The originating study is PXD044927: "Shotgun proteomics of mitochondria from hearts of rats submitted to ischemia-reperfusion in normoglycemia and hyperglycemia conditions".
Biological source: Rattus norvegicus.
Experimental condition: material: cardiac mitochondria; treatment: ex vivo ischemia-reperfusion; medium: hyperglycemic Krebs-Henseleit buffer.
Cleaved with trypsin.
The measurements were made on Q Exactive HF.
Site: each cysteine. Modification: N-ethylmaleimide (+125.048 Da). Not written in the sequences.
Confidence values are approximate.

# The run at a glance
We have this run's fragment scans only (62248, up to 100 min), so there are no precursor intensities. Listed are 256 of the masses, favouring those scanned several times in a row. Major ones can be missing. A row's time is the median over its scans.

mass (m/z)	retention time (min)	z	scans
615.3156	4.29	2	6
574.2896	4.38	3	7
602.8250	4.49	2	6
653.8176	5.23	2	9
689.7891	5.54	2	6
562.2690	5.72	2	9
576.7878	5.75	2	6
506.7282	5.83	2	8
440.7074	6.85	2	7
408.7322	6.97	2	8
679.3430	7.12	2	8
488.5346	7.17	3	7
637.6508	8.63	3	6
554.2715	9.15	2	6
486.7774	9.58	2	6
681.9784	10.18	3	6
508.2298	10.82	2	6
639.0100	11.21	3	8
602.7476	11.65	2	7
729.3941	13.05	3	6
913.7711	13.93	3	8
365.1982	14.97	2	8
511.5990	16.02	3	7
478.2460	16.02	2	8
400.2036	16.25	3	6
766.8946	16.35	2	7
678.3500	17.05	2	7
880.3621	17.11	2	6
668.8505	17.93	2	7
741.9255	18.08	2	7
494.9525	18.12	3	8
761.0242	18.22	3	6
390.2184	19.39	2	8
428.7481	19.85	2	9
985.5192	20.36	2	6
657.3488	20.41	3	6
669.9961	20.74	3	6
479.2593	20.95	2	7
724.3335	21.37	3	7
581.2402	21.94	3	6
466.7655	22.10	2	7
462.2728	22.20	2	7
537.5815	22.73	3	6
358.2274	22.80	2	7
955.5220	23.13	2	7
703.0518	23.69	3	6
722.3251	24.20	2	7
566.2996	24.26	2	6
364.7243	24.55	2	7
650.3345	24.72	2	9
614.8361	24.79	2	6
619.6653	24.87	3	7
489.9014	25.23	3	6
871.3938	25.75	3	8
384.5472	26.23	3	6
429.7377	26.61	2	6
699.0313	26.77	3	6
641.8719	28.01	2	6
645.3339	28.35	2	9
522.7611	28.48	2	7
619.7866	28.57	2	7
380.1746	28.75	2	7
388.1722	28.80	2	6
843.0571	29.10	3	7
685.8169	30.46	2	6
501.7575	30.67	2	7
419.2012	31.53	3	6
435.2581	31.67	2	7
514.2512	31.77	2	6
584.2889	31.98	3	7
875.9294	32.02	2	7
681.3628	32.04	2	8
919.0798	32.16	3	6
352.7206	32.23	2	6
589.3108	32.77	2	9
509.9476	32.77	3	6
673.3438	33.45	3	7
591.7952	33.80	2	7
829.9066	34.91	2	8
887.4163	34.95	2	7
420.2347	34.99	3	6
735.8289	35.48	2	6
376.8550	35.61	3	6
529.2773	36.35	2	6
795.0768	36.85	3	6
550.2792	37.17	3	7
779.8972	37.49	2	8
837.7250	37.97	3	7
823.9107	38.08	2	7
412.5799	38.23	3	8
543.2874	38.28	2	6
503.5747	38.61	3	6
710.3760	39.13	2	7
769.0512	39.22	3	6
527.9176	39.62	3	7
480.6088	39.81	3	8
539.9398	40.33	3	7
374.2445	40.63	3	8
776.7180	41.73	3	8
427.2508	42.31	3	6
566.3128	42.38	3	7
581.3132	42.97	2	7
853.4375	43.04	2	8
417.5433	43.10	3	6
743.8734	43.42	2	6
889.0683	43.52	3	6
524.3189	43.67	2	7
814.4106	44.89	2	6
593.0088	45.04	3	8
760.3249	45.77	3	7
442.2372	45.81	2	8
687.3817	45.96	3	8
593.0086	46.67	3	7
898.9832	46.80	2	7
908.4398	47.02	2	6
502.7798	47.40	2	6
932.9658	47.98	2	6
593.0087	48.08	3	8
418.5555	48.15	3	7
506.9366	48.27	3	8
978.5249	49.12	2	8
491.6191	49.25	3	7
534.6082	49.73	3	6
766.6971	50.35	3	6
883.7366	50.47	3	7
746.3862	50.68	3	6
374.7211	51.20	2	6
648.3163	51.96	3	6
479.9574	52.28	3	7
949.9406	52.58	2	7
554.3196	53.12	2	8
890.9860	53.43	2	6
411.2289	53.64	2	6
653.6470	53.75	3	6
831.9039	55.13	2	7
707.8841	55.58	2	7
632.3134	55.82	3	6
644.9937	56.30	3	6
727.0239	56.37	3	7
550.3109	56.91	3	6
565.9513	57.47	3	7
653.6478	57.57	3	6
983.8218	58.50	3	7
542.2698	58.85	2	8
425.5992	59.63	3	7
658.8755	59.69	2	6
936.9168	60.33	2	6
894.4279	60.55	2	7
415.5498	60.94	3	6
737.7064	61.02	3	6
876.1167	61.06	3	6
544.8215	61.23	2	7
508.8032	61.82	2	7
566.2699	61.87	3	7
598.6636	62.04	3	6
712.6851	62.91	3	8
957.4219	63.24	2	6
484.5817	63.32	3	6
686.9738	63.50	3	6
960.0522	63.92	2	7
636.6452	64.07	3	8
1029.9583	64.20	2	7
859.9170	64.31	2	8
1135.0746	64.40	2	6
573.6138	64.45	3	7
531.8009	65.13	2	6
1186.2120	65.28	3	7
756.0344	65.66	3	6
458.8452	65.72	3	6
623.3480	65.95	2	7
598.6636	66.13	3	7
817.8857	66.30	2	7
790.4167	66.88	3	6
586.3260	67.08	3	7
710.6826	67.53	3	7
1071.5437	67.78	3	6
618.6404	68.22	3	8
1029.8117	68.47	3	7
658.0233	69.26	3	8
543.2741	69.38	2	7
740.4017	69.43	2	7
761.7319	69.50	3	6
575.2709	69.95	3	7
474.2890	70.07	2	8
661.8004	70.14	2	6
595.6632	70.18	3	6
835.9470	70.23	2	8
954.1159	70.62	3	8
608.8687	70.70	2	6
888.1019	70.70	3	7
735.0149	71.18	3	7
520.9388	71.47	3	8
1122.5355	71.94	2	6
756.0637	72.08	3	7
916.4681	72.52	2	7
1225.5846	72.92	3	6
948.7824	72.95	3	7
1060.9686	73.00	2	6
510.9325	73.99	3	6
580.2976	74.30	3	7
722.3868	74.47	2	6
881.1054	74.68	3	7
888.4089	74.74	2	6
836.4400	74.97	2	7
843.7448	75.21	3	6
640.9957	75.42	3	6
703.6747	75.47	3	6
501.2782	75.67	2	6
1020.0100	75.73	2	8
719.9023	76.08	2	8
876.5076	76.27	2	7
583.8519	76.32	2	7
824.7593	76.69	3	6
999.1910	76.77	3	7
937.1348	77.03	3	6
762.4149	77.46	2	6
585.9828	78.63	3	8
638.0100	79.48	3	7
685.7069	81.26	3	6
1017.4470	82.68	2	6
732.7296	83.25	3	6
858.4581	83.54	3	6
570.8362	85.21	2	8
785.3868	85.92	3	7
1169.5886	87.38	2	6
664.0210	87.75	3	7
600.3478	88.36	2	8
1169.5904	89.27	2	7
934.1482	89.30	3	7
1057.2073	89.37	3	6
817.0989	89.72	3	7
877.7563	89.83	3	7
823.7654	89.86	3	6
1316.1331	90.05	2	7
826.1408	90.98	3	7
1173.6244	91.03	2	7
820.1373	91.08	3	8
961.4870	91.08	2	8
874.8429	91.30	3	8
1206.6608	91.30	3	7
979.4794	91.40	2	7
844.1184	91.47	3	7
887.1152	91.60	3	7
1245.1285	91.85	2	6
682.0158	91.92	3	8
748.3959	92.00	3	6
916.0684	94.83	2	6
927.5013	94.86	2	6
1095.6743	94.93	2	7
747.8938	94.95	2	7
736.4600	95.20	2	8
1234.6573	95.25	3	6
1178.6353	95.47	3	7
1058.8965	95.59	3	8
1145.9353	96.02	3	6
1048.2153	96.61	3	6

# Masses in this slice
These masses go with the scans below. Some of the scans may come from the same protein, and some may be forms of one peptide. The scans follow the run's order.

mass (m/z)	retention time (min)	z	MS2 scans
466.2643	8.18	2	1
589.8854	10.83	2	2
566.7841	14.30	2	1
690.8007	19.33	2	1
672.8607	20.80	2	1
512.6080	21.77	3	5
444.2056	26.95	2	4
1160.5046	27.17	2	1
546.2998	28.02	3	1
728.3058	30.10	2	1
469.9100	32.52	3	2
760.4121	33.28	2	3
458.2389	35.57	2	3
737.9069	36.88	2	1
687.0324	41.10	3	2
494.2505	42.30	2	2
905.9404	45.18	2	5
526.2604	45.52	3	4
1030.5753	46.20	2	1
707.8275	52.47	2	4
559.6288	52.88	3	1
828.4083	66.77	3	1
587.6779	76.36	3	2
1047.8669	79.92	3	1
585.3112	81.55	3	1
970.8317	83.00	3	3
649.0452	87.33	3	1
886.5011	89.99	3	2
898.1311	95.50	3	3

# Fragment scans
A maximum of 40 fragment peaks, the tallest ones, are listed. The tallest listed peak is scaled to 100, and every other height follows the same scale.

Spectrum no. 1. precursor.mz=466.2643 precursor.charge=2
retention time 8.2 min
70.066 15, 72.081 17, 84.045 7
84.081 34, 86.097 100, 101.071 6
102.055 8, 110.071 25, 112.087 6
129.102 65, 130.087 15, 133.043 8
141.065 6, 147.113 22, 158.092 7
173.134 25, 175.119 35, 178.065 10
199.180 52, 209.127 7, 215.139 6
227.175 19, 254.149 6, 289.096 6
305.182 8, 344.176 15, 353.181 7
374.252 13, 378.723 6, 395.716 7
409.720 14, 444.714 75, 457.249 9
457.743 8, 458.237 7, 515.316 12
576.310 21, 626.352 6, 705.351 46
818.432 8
Putative peptide: LLESDKAR
ID confidence: 99%
Source protein: 3-ketoacyl-CoA thiolase A, peroxisomal (Acaa1a, P21775)
Annotated peaks: 84.045: imm. E-H2O; 84.081: imm. K-NH3; 86.097: imm. L/I; 102.055: imm. E; 112.087: imm. R-NH3; 158.092: y1-NH3; 175.119: y1; 199.180: a2; 227.175: b2; 344.176: y6-H2O^2; 353.181: y6^2; 374.252: y3; 409.720: y7^2; 457.743: precursor-NH3^2; 576.310: y5; 705.351: y6; 818.432: y7

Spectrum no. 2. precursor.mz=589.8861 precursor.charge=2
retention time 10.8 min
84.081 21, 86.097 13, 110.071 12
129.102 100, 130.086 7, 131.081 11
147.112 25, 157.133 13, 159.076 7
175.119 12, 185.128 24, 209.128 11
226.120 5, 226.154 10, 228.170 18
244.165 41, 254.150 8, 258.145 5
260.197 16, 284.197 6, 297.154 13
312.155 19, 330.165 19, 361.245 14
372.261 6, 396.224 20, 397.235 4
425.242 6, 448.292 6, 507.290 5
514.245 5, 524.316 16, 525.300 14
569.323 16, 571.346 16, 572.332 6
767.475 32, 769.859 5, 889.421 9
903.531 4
Putative peptide: ALVKPQAVKPK
ID confidence: 99%
Source protein: Large ribosomal subunit protein eL29 (Rpl29, P25886)
Annotated peaks: 84.081: imm. K-NH3; 86.097: imm. L/I; 129.102: y1-H2O; 130.086: y1-NH3; 147.112: y1; 157.133: a2; 185.128: b2; 226.154: y2-H2O; 244.165: y2; 284.197: b3; 297.154: internal PQA; 372.261: y3; 396.224: internal PQAV; 448.292: y8^2; 524.316: internal PQAVK; 767.475: y7

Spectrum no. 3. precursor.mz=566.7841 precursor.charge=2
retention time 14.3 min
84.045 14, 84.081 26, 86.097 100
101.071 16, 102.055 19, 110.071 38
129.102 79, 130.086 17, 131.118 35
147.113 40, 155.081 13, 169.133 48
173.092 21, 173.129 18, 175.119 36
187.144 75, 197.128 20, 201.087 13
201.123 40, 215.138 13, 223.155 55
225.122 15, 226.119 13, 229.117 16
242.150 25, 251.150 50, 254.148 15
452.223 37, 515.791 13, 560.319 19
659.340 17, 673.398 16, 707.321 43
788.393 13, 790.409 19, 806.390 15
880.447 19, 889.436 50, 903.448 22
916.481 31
Putative peptide: EAAATYEHIK
ID confidence: 60%
Also possible: VEPVDASGTEK at M+1 - 20%
More than one peptide fits the precursor and some of the fragments.
Source protein: Dehydrogenase/reductase SDR family member 11 (Dhrs11, G3V978), if the peptide is right
Annotated peaks under the best match: 84.045: imm. E-H2O; 84.081: imm. K-NH3; 86.097: imm. L/I; 102.055: a1; 110.071: imm. H; 129.102: y1-H2O; 130.086: y1-NH3; 147.113: y1; 173.092: a2; 201.087: b2; 790.409: y6

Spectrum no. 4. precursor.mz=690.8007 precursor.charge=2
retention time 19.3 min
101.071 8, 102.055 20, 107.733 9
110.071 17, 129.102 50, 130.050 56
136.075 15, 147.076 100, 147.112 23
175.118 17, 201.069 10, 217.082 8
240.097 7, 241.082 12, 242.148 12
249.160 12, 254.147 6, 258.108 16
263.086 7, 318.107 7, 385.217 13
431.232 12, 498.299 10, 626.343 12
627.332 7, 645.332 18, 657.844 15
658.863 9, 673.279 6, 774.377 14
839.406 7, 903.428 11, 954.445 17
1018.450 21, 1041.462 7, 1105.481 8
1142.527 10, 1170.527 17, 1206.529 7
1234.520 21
Putative peptide: RVEIM[+15.9949]EEDSEQ
ID confidence: 99%
Source protein: Ubiquitin carboxyl-terminal hydrolase (Usp14, Q5U2N2)
Annotated peaks: 101.071: imm. Q; 102.055: imm. E; 130.050: y1-NH3; 147.076: y1; 217.082: internal SE; 258.108: y2-H2O; 385.217: b3; 498.299: b4; 627.332: b5-H2O; 645.332: b5; 774.377: b6; 903.428: b7; 954.445: b8-CH4SO; 1018.450: b8; 1105.481: b9; 1170.527: b10-CH4SO; 1206.529: a10; 1234.520: b10

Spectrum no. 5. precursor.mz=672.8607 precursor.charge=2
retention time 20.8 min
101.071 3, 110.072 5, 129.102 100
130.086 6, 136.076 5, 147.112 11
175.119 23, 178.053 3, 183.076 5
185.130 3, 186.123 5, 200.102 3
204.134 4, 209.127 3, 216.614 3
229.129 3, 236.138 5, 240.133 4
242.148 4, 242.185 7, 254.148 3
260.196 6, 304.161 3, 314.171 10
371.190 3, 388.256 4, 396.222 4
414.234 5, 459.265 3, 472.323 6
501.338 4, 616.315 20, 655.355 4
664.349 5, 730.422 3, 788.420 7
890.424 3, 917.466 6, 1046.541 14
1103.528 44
Putative peptide: IKGEELSEANVR
ID confidence: 90%
Source protein: Dynactin subunit 1 (Dctn1, P28023)
Annotated peaks: 175.119: y1; 242.185: b2; 459.265: y4; 616.315: y11^2; 664.349: precursor-NH3^2; 788.420: y7; 917.466: y8; 1103.528: y10

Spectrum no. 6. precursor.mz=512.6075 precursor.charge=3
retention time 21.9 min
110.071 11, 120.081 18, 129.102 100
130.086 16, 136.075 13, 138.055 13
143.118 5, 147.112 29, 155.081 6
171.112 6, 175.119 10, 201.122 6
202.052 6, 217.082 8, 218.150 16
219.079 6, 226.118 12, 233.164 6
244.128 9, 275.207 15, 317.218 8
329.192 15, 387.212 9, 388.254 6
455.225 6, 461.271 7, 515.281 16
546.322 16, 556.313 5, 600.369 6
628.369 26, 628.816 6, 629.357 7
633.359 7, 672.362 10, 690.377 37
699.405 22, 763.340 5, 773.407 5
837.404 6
Putative peptide: KSEIGIAM[+15.9949]GSGTAVAK
ID confidence: 99%
Source protein: Sarcoplasmic/endoplasmic reticulum calcium ATPase 2 (Atp2a2, P11507)
Annotated peaks: 129.102: y1-H2O; 130.086: y1-NH3; 143.118: internal IG-CO; 147.112: y1; 171.112: internal IG; 201.122: y2-NH3; 217.082: internal SE; 218.150: y2; 219.079: internal AM[+15.9949]; 317.218: y3; 388.254: y4; 515.281: b5; 546.322: y6; 600.369: a6; 628.369: b6; 633.359: y7; 672.362: y8-H2O; 690.377: y8; 699.405: b7; 837.404: y9

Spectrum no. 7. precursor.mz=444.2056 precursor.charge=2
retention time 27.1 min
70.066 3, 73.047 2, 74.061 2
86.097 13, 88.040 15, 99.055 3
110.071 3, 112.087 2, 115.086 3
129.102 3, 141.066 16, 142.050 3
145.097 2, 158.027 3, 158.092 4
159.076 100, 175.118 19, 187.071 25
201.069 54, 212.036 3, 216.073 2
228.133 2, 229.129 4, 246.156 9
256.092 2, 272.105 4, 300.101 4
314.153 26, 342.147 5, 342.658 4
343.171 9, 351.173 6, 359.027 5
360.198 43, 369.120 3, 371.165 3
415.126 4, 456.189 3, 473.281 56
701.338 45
Putative peptide: DACLNAR
ID confidence: 99%
Source protein: Sarcoplasmic/endoplasmic reticulum calcium ATPase 2 (Atp2a2, P11507)
Annotated peaks: 86.097: imm. L/I; 88.040: a1; 112.087: imm. R-NH3; 158.092: y1-NH3; 159.076: a2; 175.118: y1; 187.071: b2; 228.133: internal LN; 229.129: y2-NH3; 246.156: y2; 272.105: internal AC-CO; 300.101: internal AC; 314.153: internal CL-CO; 342.147: internal CL; 342.658: y5-NH3^2; 343.171: y3-NH3; 351.173: y5^2; 360.198: y3; 415.126: b3; 456.189: internal CLN; 473.281: y4; 701.338: y5

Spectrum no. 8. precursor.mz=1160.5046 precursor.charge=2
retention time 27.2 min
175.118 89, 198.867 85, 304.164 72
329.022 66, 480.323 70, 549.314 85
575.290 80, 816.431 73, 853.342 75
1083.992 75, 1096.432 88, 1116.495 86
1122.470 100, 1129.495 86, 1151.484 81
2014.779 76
Putative peptide: no confident match

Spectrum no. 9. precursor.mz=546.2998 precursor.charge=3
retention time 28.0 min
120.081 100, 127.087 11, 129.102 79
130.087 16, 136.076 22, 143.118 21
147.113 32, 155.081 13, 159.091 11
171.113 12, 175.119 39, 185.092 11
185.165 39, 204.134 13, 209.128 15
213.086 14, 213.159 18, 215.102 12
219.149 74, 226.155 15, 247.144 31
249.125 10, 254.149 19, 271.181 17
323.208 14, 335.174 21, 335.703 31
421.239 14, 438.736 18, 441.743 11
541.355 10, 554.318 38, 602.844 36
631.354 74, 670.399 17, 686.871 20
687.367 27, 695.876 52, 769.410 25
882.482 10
Putative peptide: VFEGPPKPDEPLRR
ID confidence: 99%
Source protein: Neutral cholesterol ester hydrolase 1 (Nceh1, B2GV54)
Annotated peaks: 120.081: imm. F; 127.087: internal GP-CO; 155.081: internal GP; 175.119: y1; 185.092: internal PD-CO; 213.086: internal PD; 219.149: a2; 226.155: internal PK; 247.144: b2; 271.181: y4^2; 323.208: internal PPK; 335.703: y5^2; 421.239: y11^3; 441.743: y7^2; 541.355: y4; 554.318: y9^2; 602.844: y10^2; 631.354: y11^2; 670.399: y5; 686.871: y12-H2O^2; 687.367: y12-NH3^2; 695.876: y12^2; 769.410: y13^2; 882.482: y7

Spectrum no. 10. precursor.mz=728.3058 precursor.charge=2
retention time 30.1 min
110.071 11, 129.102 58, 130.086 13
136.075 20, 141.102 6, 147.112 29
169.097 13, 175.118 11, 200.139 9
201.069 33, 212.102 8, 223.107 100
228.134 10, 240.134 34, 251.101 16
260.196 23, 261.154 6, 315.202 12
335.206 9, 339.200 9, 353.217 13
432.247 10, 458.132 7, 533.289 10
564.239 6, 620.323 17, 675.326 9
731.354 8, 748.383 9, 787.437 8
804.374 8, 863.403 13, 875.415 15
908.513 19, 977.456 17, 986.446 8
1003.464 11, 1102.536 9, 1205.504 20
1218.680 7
Putative peptide: SYCNDQSTGDIK
ID confidence: 99%
Source protein: Hypoxanthine-guanine phosphoribosyltransferase (Hprt1, P27605)
Annotated peaks: 129.102: y1-H2O; 130.086: y1-NH3; 136.075: imm. Y; 147.112: y1; 223.107: a2; 251.101: b2; 260.196: y2; 432.247: y4; 458.132: internal CND; 533.289: y5; 620.323: y6; 731.354: y7-NH3; 748.383: y7; 863.403: y8; 977.456: y9; 1205.504: y10

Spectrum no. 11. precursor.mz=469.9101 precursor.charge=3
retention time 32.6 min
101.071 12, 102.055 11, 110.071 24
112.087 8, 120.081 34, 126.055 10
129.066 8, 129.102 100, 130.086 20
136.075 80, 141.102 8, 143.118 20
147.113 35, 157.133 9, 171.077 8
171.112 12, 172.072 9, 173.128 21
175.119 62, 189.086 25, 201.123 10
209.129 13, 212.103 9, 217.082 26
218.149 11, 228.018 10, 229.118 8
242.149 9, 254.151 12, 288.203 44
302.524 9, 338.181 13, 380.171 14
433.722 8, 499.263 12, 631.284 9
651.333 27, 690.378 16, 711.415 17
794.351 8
Against scan 6, this peptide measures about 128.09 Da lighter. The peaks in common include scan 6's y1, y2 and y8.
Putative peptide: SEIGIAM[+15.9949]GSGTAVAK
ID confidence: 90%
Source protein: Sarcoplasmic/endoplasmic reticulum calcium ATPase 2 (Atp2a2, P11507)
Annotated peaks: 102.055: imm. E; 129.102: y1-H2O; 130.086: y1-NH3; 147.113: y1; 189.086: a2; 201.123: y2-NH3; 217.082: b2; 218.149: y2; 690.378: y8

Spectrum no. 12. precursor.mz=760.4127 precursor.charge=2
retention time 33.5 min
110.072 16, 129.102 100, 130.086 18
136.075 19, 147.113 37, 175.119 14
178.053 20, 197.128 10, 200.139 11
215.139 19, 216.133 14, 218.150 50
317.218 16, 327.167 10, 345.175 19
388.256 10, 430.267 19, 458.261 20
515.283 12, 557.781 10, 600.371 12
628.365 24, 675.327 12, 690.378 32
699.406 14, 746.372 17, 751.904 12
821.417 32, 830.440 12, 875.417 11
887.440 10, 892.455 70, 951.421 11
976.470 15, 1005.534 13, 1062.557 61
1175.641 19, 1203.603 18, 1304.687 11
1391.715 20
Against scan 6, this peptide measures about 15.99 Da lighter. Recurring here: that scan's b5, b6, b7, y1, y2, y3, y4 and y8. Moved by the same mass: that scan's y9 to 821.417.
Putative peptide: KSEIGIAMGSGTAVAK
ID confidence: 99%
Source protein: Sarcoplasmic/endoplasmic reticulum calcium ATPase 2 (Atp2a2, P11507)
Annotated peaks: 129.102: y1-H2O; 130.086: y1-NH3; 147.113: y1; 200.139: y2-H2O; 216.133: b2; 218.150: y2; 317.218: y3; 327.167: b3-H2O; 345.175: b3; 388.256: y4; 430.267: a4; 458.261: b4; 515.283: b5; 557.781: b12-H2O^2; 600.371: a6; 628.365: b6; 690.378: y8; 699.406: b7; 751.904: precursor-NH3^2; 821.417: y9; 830.440: b8; 875.417: y10-NH3; 892.455: y10; 1005.534: y11; 1062.557: y12; 1175.641: y13; 1203.603: b13; 1304.687: y14; 1391.715: y15

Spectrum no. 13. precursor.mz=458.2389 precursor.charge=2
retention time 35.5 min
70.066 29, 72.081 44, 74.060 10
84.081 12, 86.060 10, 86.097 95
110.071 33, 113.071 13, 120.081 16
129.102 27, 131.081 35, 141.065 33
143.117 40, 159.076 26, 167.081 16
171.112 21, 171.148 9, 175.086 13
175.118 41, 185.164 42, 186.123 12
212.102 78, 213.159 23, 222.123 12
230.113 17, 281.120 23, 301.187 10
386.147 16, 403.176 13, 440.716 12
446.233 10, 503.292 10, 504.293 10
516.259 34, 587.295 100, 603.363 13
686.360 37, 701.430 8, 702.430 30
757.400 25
Putative peptide: GTAVAICR
ID confidence: 99%
Source protein: Sarcoplasmic/endoplasmic reticulum calcium ATPase 2 (Atp2a2, P11507) (or a close relative)
Annotated peaks: 72.081: imm. V; 74.060: imm. T; 86.097: imm. L/I; 131.081: a2; 141.065: b2-H2O; 143.117: internal AV-CO; 159.076: b2; 171.112: internal AV; 175.118: y1; 212.102: b3-H2O; 230.113: b3; 386.147: y2-NH3; 403.176: y2; 516.259: y3; 587.295: y4; 686.360: y5; 757.400: y6

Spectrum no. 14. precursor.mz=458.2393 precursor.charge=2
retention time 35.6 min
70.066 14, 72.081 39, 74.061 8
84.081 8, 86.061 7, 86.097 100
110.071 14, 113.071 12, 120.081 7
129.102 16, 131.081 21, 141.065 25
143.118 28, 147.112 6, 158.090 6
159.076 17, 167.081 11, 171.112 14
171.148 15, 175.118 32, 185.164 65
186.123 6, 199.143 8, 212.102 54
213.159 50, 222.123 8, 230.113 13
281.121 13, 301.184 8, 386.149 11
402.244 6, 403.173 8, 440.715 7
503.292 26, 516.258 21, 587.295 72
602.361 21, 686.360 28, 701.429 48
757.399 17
The same precursor as scan 13 and at about the same time. Shared peaks include scan 13's b2, b3, y1, y2, y3, y4, y5 and y6.
Putative peptide: GTAVAICR
ID confidence: 99%
Source protein: Sarcoplasmic/endoplasmic reticulum calcium ATPase 2 (Atp2a2, P11507) (or a close relative)
Annotated peaks: 72.081: imm. V; 74.061: imm. T; 86.097: imm. L/I; 131.081: a2; 141.065: b2-H2O; 143.118: internal AV-CO; 158.090: y1-NH3; 159.076: b2; 171.112: internal AV; 175.118: y1; 212.102: b3-H2O; 230.113: b3; 386.149: y2-NH3; 403.173: y2; 516.258: y3; 587.295: y4; 686.360: y5; 757.399: y6

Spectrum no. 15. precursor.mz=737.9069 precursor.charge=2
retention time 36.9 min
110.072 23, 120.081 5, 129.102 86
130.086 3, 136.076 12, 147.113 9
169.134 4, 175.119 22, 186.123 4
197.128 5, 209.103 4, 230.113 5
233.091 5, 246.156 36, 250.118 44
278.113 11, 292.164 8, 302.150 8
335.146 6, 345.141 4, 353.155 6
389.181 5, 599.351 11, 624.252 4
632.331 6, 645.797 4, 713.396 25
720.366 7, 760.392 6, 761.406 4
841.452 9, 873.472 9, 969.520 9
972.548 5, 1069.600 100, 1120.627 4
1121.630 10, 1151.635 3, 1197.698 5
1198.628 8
Putative peptide: NYKPVLQTIGDAR
ID confidence: 99%
Source protein: Neutral cholesterol ester hydrolase 1 (Nceh1, B2GV54)
Annotated peaks: 136.076: imm. Y; 169.134: internal PV-CO; 175.119: y1; 197.128: internal PV; 230.113: internal QT; 246.156: y2; 250.118: a2; 278.113: b2; 292.164: internal YK; 389.181: b3-NH3; 599.351: y11^2; 632.331: y6; 760.392: y7; 873.472: y8; 972.548: y9; 1069.600: y10; 1197.698: y11

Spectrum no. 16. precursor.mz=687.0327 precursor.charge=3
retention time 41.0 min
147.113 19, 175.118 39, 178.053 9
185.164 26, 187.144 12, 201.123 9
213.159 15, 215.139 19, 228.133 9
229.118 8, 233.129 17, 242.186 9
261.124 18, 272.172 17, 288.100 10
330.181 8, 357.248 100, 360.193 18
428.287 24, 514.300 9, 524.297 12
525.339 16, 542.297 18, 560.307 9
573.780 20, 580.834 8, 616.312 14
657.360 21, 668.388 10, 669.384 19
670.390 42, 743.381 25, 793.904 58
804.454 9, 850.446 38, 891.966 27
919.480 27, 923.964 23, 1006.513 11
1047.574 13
Putative peptide: VIM[+15.9949]ITGDNKGTAVAICRR
ID confidence: 90%
Source protein: Sarcoplasmic/endoplasmic reticulum calcium ATPase 2 (Atp2a2, P11507)
Annotated peaks: 175.118: y1; 185.164: a2; 213.159: b2; 360.193: b3; 616.312: y16^3; 657.360: y11^2; 743.381: y13^2; 793.904: y14^2; 850.446: y15^2; 891.966: y16-CH4SO^2; 923.964: y16^2

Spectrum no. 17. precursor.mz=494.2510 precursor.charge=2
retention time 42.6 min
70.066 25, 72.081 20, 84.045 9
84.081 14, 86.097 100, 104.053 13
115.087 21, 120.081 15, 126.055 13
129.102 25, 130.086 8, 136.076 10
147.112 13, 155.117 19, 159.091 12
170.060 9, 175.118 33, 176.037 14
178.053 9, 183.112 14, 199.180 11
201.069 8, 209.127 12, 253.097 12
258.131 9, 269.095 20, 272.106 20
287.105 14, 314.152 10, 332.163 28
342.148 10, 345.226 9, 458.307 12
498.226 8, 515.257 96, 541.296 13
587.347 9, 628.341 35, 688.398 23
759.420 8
Putative peptide: ACTELGIR
ID confidence: 99%
Source protein: Pyruvate carboxylase, mitochondrial (Pc, P52873)
Annotated peaks: 84.045: imm. E-H2O; 86.097: imm. L/I; 175.118: y1; 272.106: a2; 345.226: y3; 458.307: y4; 587.347: y5; 688.398: y6

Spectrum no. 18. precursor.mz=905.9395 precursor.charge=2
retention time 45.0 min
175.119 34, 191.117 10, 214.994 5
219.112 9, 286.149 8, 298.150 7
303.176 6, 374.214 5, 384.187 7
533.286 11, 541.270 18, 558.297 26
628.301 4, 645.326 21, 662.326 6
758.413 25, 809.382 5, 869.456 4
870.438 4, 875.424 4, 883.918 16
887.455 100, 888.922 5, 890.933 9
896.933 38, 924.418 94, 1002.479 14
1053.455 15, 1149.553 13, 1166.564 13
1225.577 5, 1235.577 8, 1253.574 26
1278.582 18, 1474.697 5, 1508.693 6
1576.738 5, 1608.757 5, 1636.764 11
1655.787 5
Putative peptide: AFTGREFDELSPSAQR
ID confidence: 99%
Source protein: Sarcoplasmic/endoplasmic reticulum calcium ATPase 2 (Atp2a2, P11507)
Annotated peaks: 175.119: y1; 191.117: a2; 219.112: b2; 286.149: y2-NH3; 303.176: y2; 374.214: y3; 384.187: internal PSAQ; 533.286: b5; 541.270: y5-NH3; 558.297: y5; 628.301: y6-NH3; 645.326: y6; 662.326: b6; 758.413: y7; 809.382: b7; 869.456: y8-H2O; 887.455: y8; 896.933: precursor-H2O^2; 924.418: b8; 1002.479: y9; 1053.455: b9; 1149.553: y10; 1166.564: b10; 1225.577: a11; 1235.577: b11-H2O; 1253.574: b11; 1278.582: y11; 1474.697: y13-NH3; 1508.693: b14; 1608.757: a15; 1636.764: b15

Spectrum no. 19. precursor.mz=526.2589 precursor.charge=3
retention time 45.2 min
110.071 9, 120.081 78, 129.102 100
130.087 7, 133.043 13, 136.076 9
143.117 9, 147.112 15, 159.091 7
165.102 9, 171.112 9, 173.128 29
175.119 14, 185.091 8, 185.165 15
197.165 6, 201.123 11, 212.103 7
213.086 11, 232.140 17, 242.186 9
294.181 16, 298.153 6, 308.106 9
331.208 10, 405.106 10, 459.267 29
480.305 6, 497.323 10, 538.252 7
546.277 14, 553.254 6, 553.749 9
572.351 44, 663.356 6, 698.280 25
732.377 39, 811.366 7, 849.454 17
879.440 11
Putative peptide: no peptide assigned

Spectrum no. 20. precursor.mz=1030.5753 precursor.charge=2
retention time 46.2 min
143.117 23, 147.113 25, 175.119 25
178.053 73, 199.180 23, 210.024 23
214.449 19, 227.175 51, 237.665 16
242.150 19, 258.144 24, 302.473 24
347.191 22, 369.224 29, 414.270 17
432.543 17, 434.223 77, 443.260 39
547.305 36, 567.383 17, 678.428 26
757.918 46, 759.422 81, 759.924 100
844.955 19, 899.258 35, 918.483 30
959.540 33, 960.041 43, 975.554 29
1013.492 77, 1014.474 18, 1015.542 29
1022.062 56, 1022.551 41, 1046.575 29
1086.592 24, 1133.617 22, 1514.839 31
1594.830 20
Putative peptide: not identified

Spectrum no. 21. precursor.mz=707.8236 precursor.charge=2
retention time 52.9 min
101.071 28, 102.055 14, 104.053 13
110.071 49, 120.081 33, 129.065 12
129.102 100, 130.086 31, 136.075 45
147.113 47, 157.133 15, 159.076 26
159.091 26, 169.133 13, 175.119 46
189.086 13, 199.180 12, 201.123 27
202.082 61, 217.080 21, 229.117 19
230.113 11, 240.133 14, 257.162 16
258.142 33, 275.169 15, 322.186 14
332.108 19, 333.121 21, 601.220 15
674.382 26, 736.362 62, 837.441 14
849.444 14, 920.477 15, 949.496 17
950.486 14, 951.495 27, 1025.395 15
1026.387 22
Putative peptide: no reliable match

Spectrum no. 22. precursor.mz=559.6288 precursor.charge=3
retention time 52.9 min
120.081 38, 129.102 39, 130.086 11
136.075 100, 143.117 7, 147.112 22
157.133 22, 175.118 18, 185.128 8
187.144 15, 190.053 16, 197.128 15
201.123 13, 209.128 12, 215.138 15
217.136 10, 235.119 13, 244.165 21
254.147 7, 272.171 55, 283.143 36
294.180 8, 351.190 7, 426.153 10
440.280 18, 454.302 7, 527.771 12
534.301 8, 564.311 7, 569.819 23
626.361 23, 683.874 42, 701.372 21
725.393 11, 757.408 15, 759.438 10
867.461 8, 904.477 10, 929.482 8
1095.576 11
Putative peptide: YFDIAVSRPGLGEPR
ID confidence: 99%
Source protein: RT1 class Ia, locus A1 (ENSRNOG00000069209, A0A8I5ZMP3)
Annotated peaks: 120.081: imm. F; 136.075: imm. Y; 157.133: internal IA-CO; 175.118: y1; 185.128: internal IA; 272.171: y2; 283.143: a2; 534.301: y10^2; 569.819: y11^2; 626.361: y12^2; 683.874: y13^2; 725.393: y7; 757.408: y14^2

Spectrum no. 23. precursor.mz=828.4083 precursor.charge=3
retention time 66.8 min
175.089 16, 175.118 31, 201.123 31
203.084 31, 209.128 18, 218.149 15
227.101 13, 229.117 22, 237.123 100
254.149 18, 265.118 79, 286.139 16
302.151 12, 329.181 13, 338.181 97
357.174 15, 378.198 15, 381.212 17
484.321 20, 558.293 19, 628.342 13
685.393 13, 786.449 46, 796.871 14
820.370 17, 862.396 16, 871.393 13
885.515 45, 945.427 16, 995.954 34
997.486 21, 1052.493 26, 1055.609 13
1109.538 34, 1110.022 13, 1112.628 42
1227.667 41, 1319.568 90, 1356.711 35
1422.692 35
Putative peptide: TYILTCEHDVLRDDGIMYAK at M+2
ID confidence: 90%
Source protein: Neutral cholesterol ester hydrolase 1 (Nceh1, B2GV54)
Annotated peaks: 201.123: y2-NH3; 218.149: y2; 237.123: a2; 265.118: b2; 286.139: internal DGI; 302.151: internal GIM; 378.198: b3; 381.212: y3; 945.427: y15^2; 995.954: y16^2; 1052.493: y17^2

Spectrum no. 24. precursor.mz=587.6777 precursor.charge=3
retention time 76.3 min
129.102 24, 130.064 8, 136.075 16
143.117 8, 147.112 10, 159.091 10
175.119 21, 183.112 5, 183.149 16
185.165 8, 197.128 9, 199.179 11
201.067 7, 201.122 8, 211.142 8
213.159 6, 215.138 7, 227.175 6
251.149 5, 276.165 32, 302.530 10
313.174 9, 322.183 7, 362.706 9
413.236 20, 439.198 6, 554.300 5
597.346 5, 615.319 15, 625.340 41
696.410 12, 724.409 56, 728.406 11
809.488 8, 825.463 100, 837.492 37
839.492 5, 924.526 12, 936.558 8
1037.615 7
Putative peptide: SRPAAAAVLVPLCLVR
ID confidence: 99%
Source protein: Nudix hydrolase 8 (Nudt8, A0ABK0LSJ3)
Annotated peaks: 175.119: y1; 183.149: internal PL-CO; 185.165: internal VL-CO; 197.128: internal VP; 211.142: internal PL; 213.159: internal VL; 313.174: b7^2; 362.706: b8^2; 413.236: y6^2; 439.198: internal PLC; 554.300: b6; 597.346: a7; 625.340: b7; 696.410: a8; 724.409: b8; 728.406: y5; 825.463: y6; 837.492: b9; 924.526: y7; 936.558: b10; 1037.615: y8

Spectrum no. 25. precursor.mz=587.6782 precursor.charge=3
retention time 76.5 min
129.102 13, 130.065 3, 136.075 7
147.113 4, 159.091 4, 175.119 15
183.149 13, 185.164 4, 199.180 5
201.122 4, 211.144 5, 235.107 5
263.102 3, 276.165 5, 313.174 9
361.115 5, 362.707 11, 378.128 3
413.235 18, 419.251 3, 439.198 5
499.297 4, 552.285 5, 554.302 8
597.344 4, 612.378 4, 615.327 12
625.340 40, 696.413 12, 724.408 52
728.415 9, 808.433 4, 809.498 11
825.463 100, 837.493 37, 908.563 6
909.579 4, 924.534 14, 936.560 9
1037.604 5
The same precursor as scan 24 and at about the same time. Recurring here: scan 24's b8^2, b9, b10, y1, y5, y6, y6^2 and y7.
Putative peptide: SRPAAAAVLVPLCLVR
ID confidence: 99%
Source protein: Nudix hydrolase 8 (Nudt8, A0ABK0LSJ3)
Annotated peaks: 175.119: y1; 183.149: internal PL-CO; 211.144: internal PL; 313.174: b7^2; 362.707: b8^2; 413.235: y6^2; 419.251: b9^2; 439.198: internal PLC; 552.285: internal PLCL; 554.302: b6; 597.344: a7; 615.327: y4; 625.340: b7; 696.413: a8; 724.408: b8; 728.415: y5; 808.433: y6-NH3; 809.498: a9; 825.463: y6; 837.493: b9; 908.563: a10; 924.534: y7; 936.560: b10

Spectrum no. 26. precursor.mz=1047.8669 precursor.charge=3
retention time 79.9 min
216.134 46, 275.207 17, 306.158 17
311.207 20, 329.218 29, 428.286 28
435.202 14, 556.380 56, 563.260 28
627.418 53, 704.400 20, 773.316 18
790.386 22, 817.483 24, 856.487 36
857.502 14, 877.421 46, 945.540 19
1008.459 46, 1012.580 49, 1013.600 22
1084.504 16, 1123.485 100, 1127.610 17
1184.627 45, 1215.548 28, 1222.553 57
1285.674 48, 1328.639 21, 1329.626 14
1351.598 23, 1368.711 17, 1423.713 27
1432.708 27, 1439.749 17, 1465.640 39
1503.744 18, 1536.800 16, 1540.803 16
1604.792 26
Putative peptide: SKIVEFLQSFDEITAM[+15.9949]TGDGVNDAPALKK at M+1
ID confidence: 99%
Source protein: Sarcoplasmic/endoplasmic reticulum calcium ATPase 2 (Atp2a2, P11507)
Annotated peaks: 216.134: b2; 275.207: y2; 311.207: b3-H2O; 329.218: b3; 428.286: b4; 556.380: y5; 627.418: y6; 704.400: b6; 817.483: b7; 856.487: y8; 945.540: b8; 1012.580: y10; 1084.504: b20-H2O^2; 1127.610: y11; 1184.627: y12; 1285.674: y13; 1368.711: y14-CH4SO; 1423.713: b12; 1432.708: y14; 1439.749: y15-CH4SO; 1503.744: y15; 1536.800: b13; 1540.803: y16-CH4SO; 1604.792: y16

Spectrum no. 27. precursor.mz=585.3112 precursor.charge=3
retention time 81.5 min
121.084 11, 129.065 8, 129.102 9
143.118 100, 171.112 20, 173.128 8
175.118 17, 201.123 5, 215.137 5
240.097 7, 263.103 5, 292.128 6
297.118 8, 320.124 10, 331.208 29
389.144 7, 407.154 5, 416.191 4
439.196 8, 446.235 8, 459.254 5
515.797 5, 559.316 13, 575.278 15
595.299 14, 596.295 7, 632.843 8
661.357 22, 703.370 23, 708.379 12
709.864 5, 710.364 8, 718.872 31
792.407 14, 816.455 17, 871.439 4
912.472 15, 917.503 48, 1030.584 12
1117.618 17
Putative peptide: GIFNGFSITLKEDGVR at M+1
ID confidence: 90%
Source protein: Solute carrier family 25 member 3 (Slc25a3, P16036)
Annotated peaks: 143.118: a2; 171.112: b2; 173.128: internal SI-CO; 175.118: y1; 201.123: internal SI; 215.137: internal IT; 292.128: internal GFS; 331.208: y3; 446.235: y4; 459.254: y8^2; 515.797: y9^2; 559.316: y10^2; 575.278: y5; 632.843: y11^2; 661.357: y12^2; 703.370: y6; 709.864: y13-NH3^2; 710.364: y13-NH3^2 M+1; 816.455: y7; 917.503: y8; 1030.584: y9; 1117.618: y10

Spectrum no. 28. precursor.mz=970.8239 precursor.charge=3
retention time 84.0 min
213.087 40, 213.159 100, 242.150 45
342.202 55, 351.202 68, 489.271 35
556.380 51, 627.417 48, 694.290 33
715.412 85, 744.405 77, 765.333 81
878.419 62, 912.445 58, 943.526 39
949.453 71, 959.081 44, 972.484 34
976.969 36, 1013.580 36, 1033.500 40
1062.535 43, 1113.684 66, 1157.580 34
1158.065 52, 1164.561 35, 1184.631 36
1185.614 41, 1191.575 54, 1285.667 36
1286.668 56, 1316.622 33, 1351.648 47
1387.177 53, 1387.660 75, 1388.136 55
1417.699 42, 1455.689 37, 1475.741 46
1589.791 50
Putative peptide: IVEFLQSFDEITAMTGDGVN[+0.9840]DAPALKK
ID confidence: 80%
Source protein: Sarcoplasmic/endoplasmic reticulum calcium ATPase 2 (Atp2a2, P11507), if the peptide is right
Annotated peaks: 213.159: b2; 342.202: b3; 489.271: b4; 556.380: y5; 627.417: y6; 1013.580: y10; 1185.614: y12; 1191.575: b10-NH3; 1286.668: y13; 1417.699: y14; 1475.741: b13-H2O; 1589.791: y16

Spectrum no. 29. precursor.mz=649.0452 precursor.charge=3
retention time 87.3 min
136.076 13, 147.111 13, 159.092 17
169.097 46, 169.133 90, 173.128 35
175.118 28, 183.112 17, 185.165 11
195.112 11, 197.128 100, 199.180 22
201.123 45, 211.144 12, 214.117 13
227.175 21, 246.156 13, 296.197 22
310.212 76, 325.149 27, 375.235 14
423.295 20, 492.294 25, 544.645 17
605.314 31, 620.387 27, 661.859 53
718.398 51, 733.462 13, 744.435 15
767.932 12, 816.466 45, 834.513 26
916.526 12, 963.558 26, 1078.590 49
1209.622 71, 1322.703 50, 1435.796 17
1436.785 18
Putative peptide: ISLPVILMDETLKFVAR
ID confidence: 99%
Source protein: Sarcoplasmic/endoplasmic reticulum calcium ATPase 2 (Atp2a2, P11507)
Annotated peaks: 169.133: internal PV-CO; 173.128: a2; 175.118: y1; 183.112: b2-H2O; 197.128: internal PV; 199.180: internal IL-CO; 201.123: b2; 211.144: internal LP; 227.175: internal IL; 246.156: y2; 296.197: b3-H2O; 310.212: internal LPV; 375.235: internal KFV; 423.295: internal LPVI; 492.294: y4; 544.645: y14^3; 605.314: y10^2; 620.387: y5; 661.859: y11^2; 718.398: y12^2; 733.462: y6; 767.932: y13^2; 816.466: y14^2; 834.513: y7; 916.526: y16^2; 963.558: y8; 1078.590: y9; 1209.622: y10; 1322.703: y11; 1435.796: y12; 1436.785: b13-NH3

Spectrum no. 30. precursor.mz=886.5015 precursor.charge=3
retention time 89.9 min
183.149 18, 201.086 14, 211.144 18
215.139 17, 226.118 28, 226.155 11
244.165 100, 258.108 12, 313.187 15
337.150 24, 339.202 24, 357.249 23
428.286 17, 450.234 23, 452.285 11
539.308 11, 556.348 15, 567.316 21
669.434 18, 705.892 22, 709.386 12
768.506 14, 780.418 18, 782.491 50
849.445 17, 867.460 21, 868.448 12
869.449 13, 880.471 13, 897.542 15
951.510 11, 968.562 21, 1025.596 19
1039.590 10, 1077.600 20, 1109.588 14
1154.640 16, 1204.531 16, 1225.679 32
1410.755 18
Putative peptide: EIPQLLDAAASPLIAEQEVLQALPK
ID confidence: 99%
Source protein: Neutral cholesterol ester hydrolase 1 (Nceh1, B2GV54)
Annotated peaks: 183.149: internal IP-CO; 201.086: internal AE; 211.144: internal IP; 215.139: a2; 226.118: internal PQ; 226.155: y2-H2O; 244.165: y2; 258.108: internal EQ; 313.187: internal LQA; 339.202: internal IPQ; 357.249: y3; 428.286: y4; 450.234: b4-H2O; 452.285: internal IPQL; 539.308: y5-NH3; 556.348: y5; 567.316: internal PQLLD; 669.434: y6; 768.506: y7; 880.471: b8; 897.542: y8; 951.510: b9; 1025.596: y9; 1109.588: b11; 1154.640: y10; 1225.679: y11

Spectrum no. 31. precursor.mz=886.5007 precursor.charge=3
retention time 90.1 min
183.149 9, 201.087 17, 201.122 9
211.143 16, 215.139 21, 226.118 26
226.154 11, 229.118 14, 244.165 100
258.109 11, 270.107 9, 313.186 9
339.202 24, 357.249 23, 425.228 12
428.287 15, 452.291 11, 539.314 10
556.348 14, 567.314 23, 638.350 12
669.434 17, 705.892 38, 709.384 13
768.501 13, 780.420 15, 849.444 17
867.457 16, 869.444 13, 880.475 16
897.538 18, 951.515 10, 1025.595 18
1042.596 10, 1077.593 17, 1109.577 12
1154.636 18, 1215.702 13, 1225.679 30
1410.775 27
Same precursor as scan 30 and at about the same time. Recurring here: scan 30's y4, y5, y6, y7, y8, y9, y10 and y11.
Putative peptide: EIPQLLDAAASPLIAEQEVLQALPK
ID confidence: 99%
Source protein: Neutral cholesterol ester hydrolase 1 (Nceh1, B2GV54)
Annotated peaks: 183.149: internal IP-CO; 201.087: internal AE; 201.122: internal LD-CO; 211.143: internal IP; 215.139: a2; 226.118: internal PQ; 226.154: y2-H2O; 229.118: internal LD; 244.165: y2; 258.109: internal EQ; 313.186: internal LQA; 339.202: internal IPQ; 357.249: y3; 428.287: y4; 539.314: y5-NH3; 556.348: y5; 567.314: internal PQLLD; 638.350: internal PQLLDA; 669.434: y6; 768.501: y7; 880.475: b8; 897.538: y8; 951.515: b9; 1025.595: y9; 1109.577: b11; 1154.636: y10; 1225.679: y11

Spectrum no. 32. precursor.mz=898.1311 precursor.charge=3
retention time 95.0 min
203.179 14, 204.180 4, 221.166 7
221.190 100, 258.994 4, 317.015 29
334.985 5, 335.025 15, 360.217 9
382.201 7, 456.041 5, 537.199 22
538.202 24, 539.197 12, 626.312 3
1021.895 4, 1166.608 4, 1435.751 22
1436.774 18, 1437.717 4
Putative peptide: none found

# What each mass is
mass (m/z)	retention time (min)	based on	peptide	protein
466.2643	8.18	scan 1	LLESDKAR	Acaa1a
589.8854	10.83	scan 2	ALVKPQAVKPK	Rpl29
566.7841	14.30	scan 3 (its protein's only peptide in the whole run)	EAAATYEHIK (uncertain)	Dhrs11, if the peptide is right (rests on one peptide)
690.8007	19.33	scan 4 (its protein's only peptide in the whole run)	RVEIM[+15.9949]EEDSEQ	Usp14 (rests on one peptide)
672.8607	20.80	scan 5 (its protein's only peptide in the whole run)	IKGEELSEANVR	Dctn1 (rests on one peptide)
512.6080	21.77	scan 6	KSEIGIAM[+15.9949]GSGTAVAK	Atp2a2
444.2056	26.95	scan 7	DACLNAR	Atp2a2
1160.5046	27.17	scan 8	no label	-
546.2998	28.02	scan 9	VFEGPPKPDEPLRR	Nceh1
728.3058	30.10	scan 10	SYCNDQSTGDIK	Hprt1
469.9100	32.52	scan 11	SEIGIAM[+15.9949]GSGTAVAK	Atp2a2
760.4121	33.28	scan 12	KSEIGIAMGSGTAVAK	Atp2a2
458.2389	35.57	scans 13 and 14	GTAVAICR	Atp2a2 (or a close relative)
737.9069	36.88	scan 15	NYKPVLQTIGDAR	Nceh1
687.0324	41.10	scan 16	VIM[+15.9949]ITGDNKGTAVAICRR	Atp2a2
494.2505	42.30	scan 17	ACTELGIR	Pc
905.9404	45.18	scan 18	AFTGREFDELSPSAQR	Atp2a2
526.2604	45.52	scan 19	no label	-
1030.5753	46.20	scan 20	no label	-
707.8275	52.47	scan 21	no label	-
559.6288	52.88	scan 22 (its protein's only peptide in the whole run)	YFDIAVSRPGLGEPR	RT1 class Ia, locus A1 (A0A8I5ZMP3) (rests on one peptide)
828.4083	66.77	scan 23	TYILTCEHDVLRDDGIMYAK at M+2	Nceh1
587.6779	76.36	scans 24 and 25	SRPAAAAVLVPLCLVR	Nudt8
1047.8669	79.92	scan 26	SKIVEFLQSFDEITAM[+15.9949]TGDGVNDAPALKK at M+1	Atp2a2
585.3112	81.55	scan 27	GIFNGFSITLKEDGVR at M+1	Slc25a3
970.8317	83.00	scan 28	IVEFLQSFDEITAMTGDGVN[+0.9840]DAPALKK (uncertain)	Atp2a2, if the peptide is right
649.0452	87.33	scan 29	ISLPVILMDETLKFVAR	Atp2a2
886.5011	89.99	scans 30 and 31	EIPQLLDAAASPLIAEQEVLQALPK	Nceh1
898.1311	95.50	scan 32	no label	-

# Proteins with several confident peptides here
- Scans 6, 7, 11, 12, 13, 14, 16, 18, 26 and 29: 8 peptides of Sarcoplasmic/endoplasmic reticulum calcium ATPase 2 (Atp2a2, P11507). These scans cover residues 620-637, 651-673, 684-727 and 972-988 of its 1043 residues. 1 of the peptides could also come from a close relative. Scan 28 may belong here too.
- Scans 9, 15, 23, 30 and 31: 4 peptides of Neutral cholesterol ester hydrolase 1 (Nceh1, B2GV54). These scans cover residues 94-107, 299-311 and 315-359 of its 408 residues.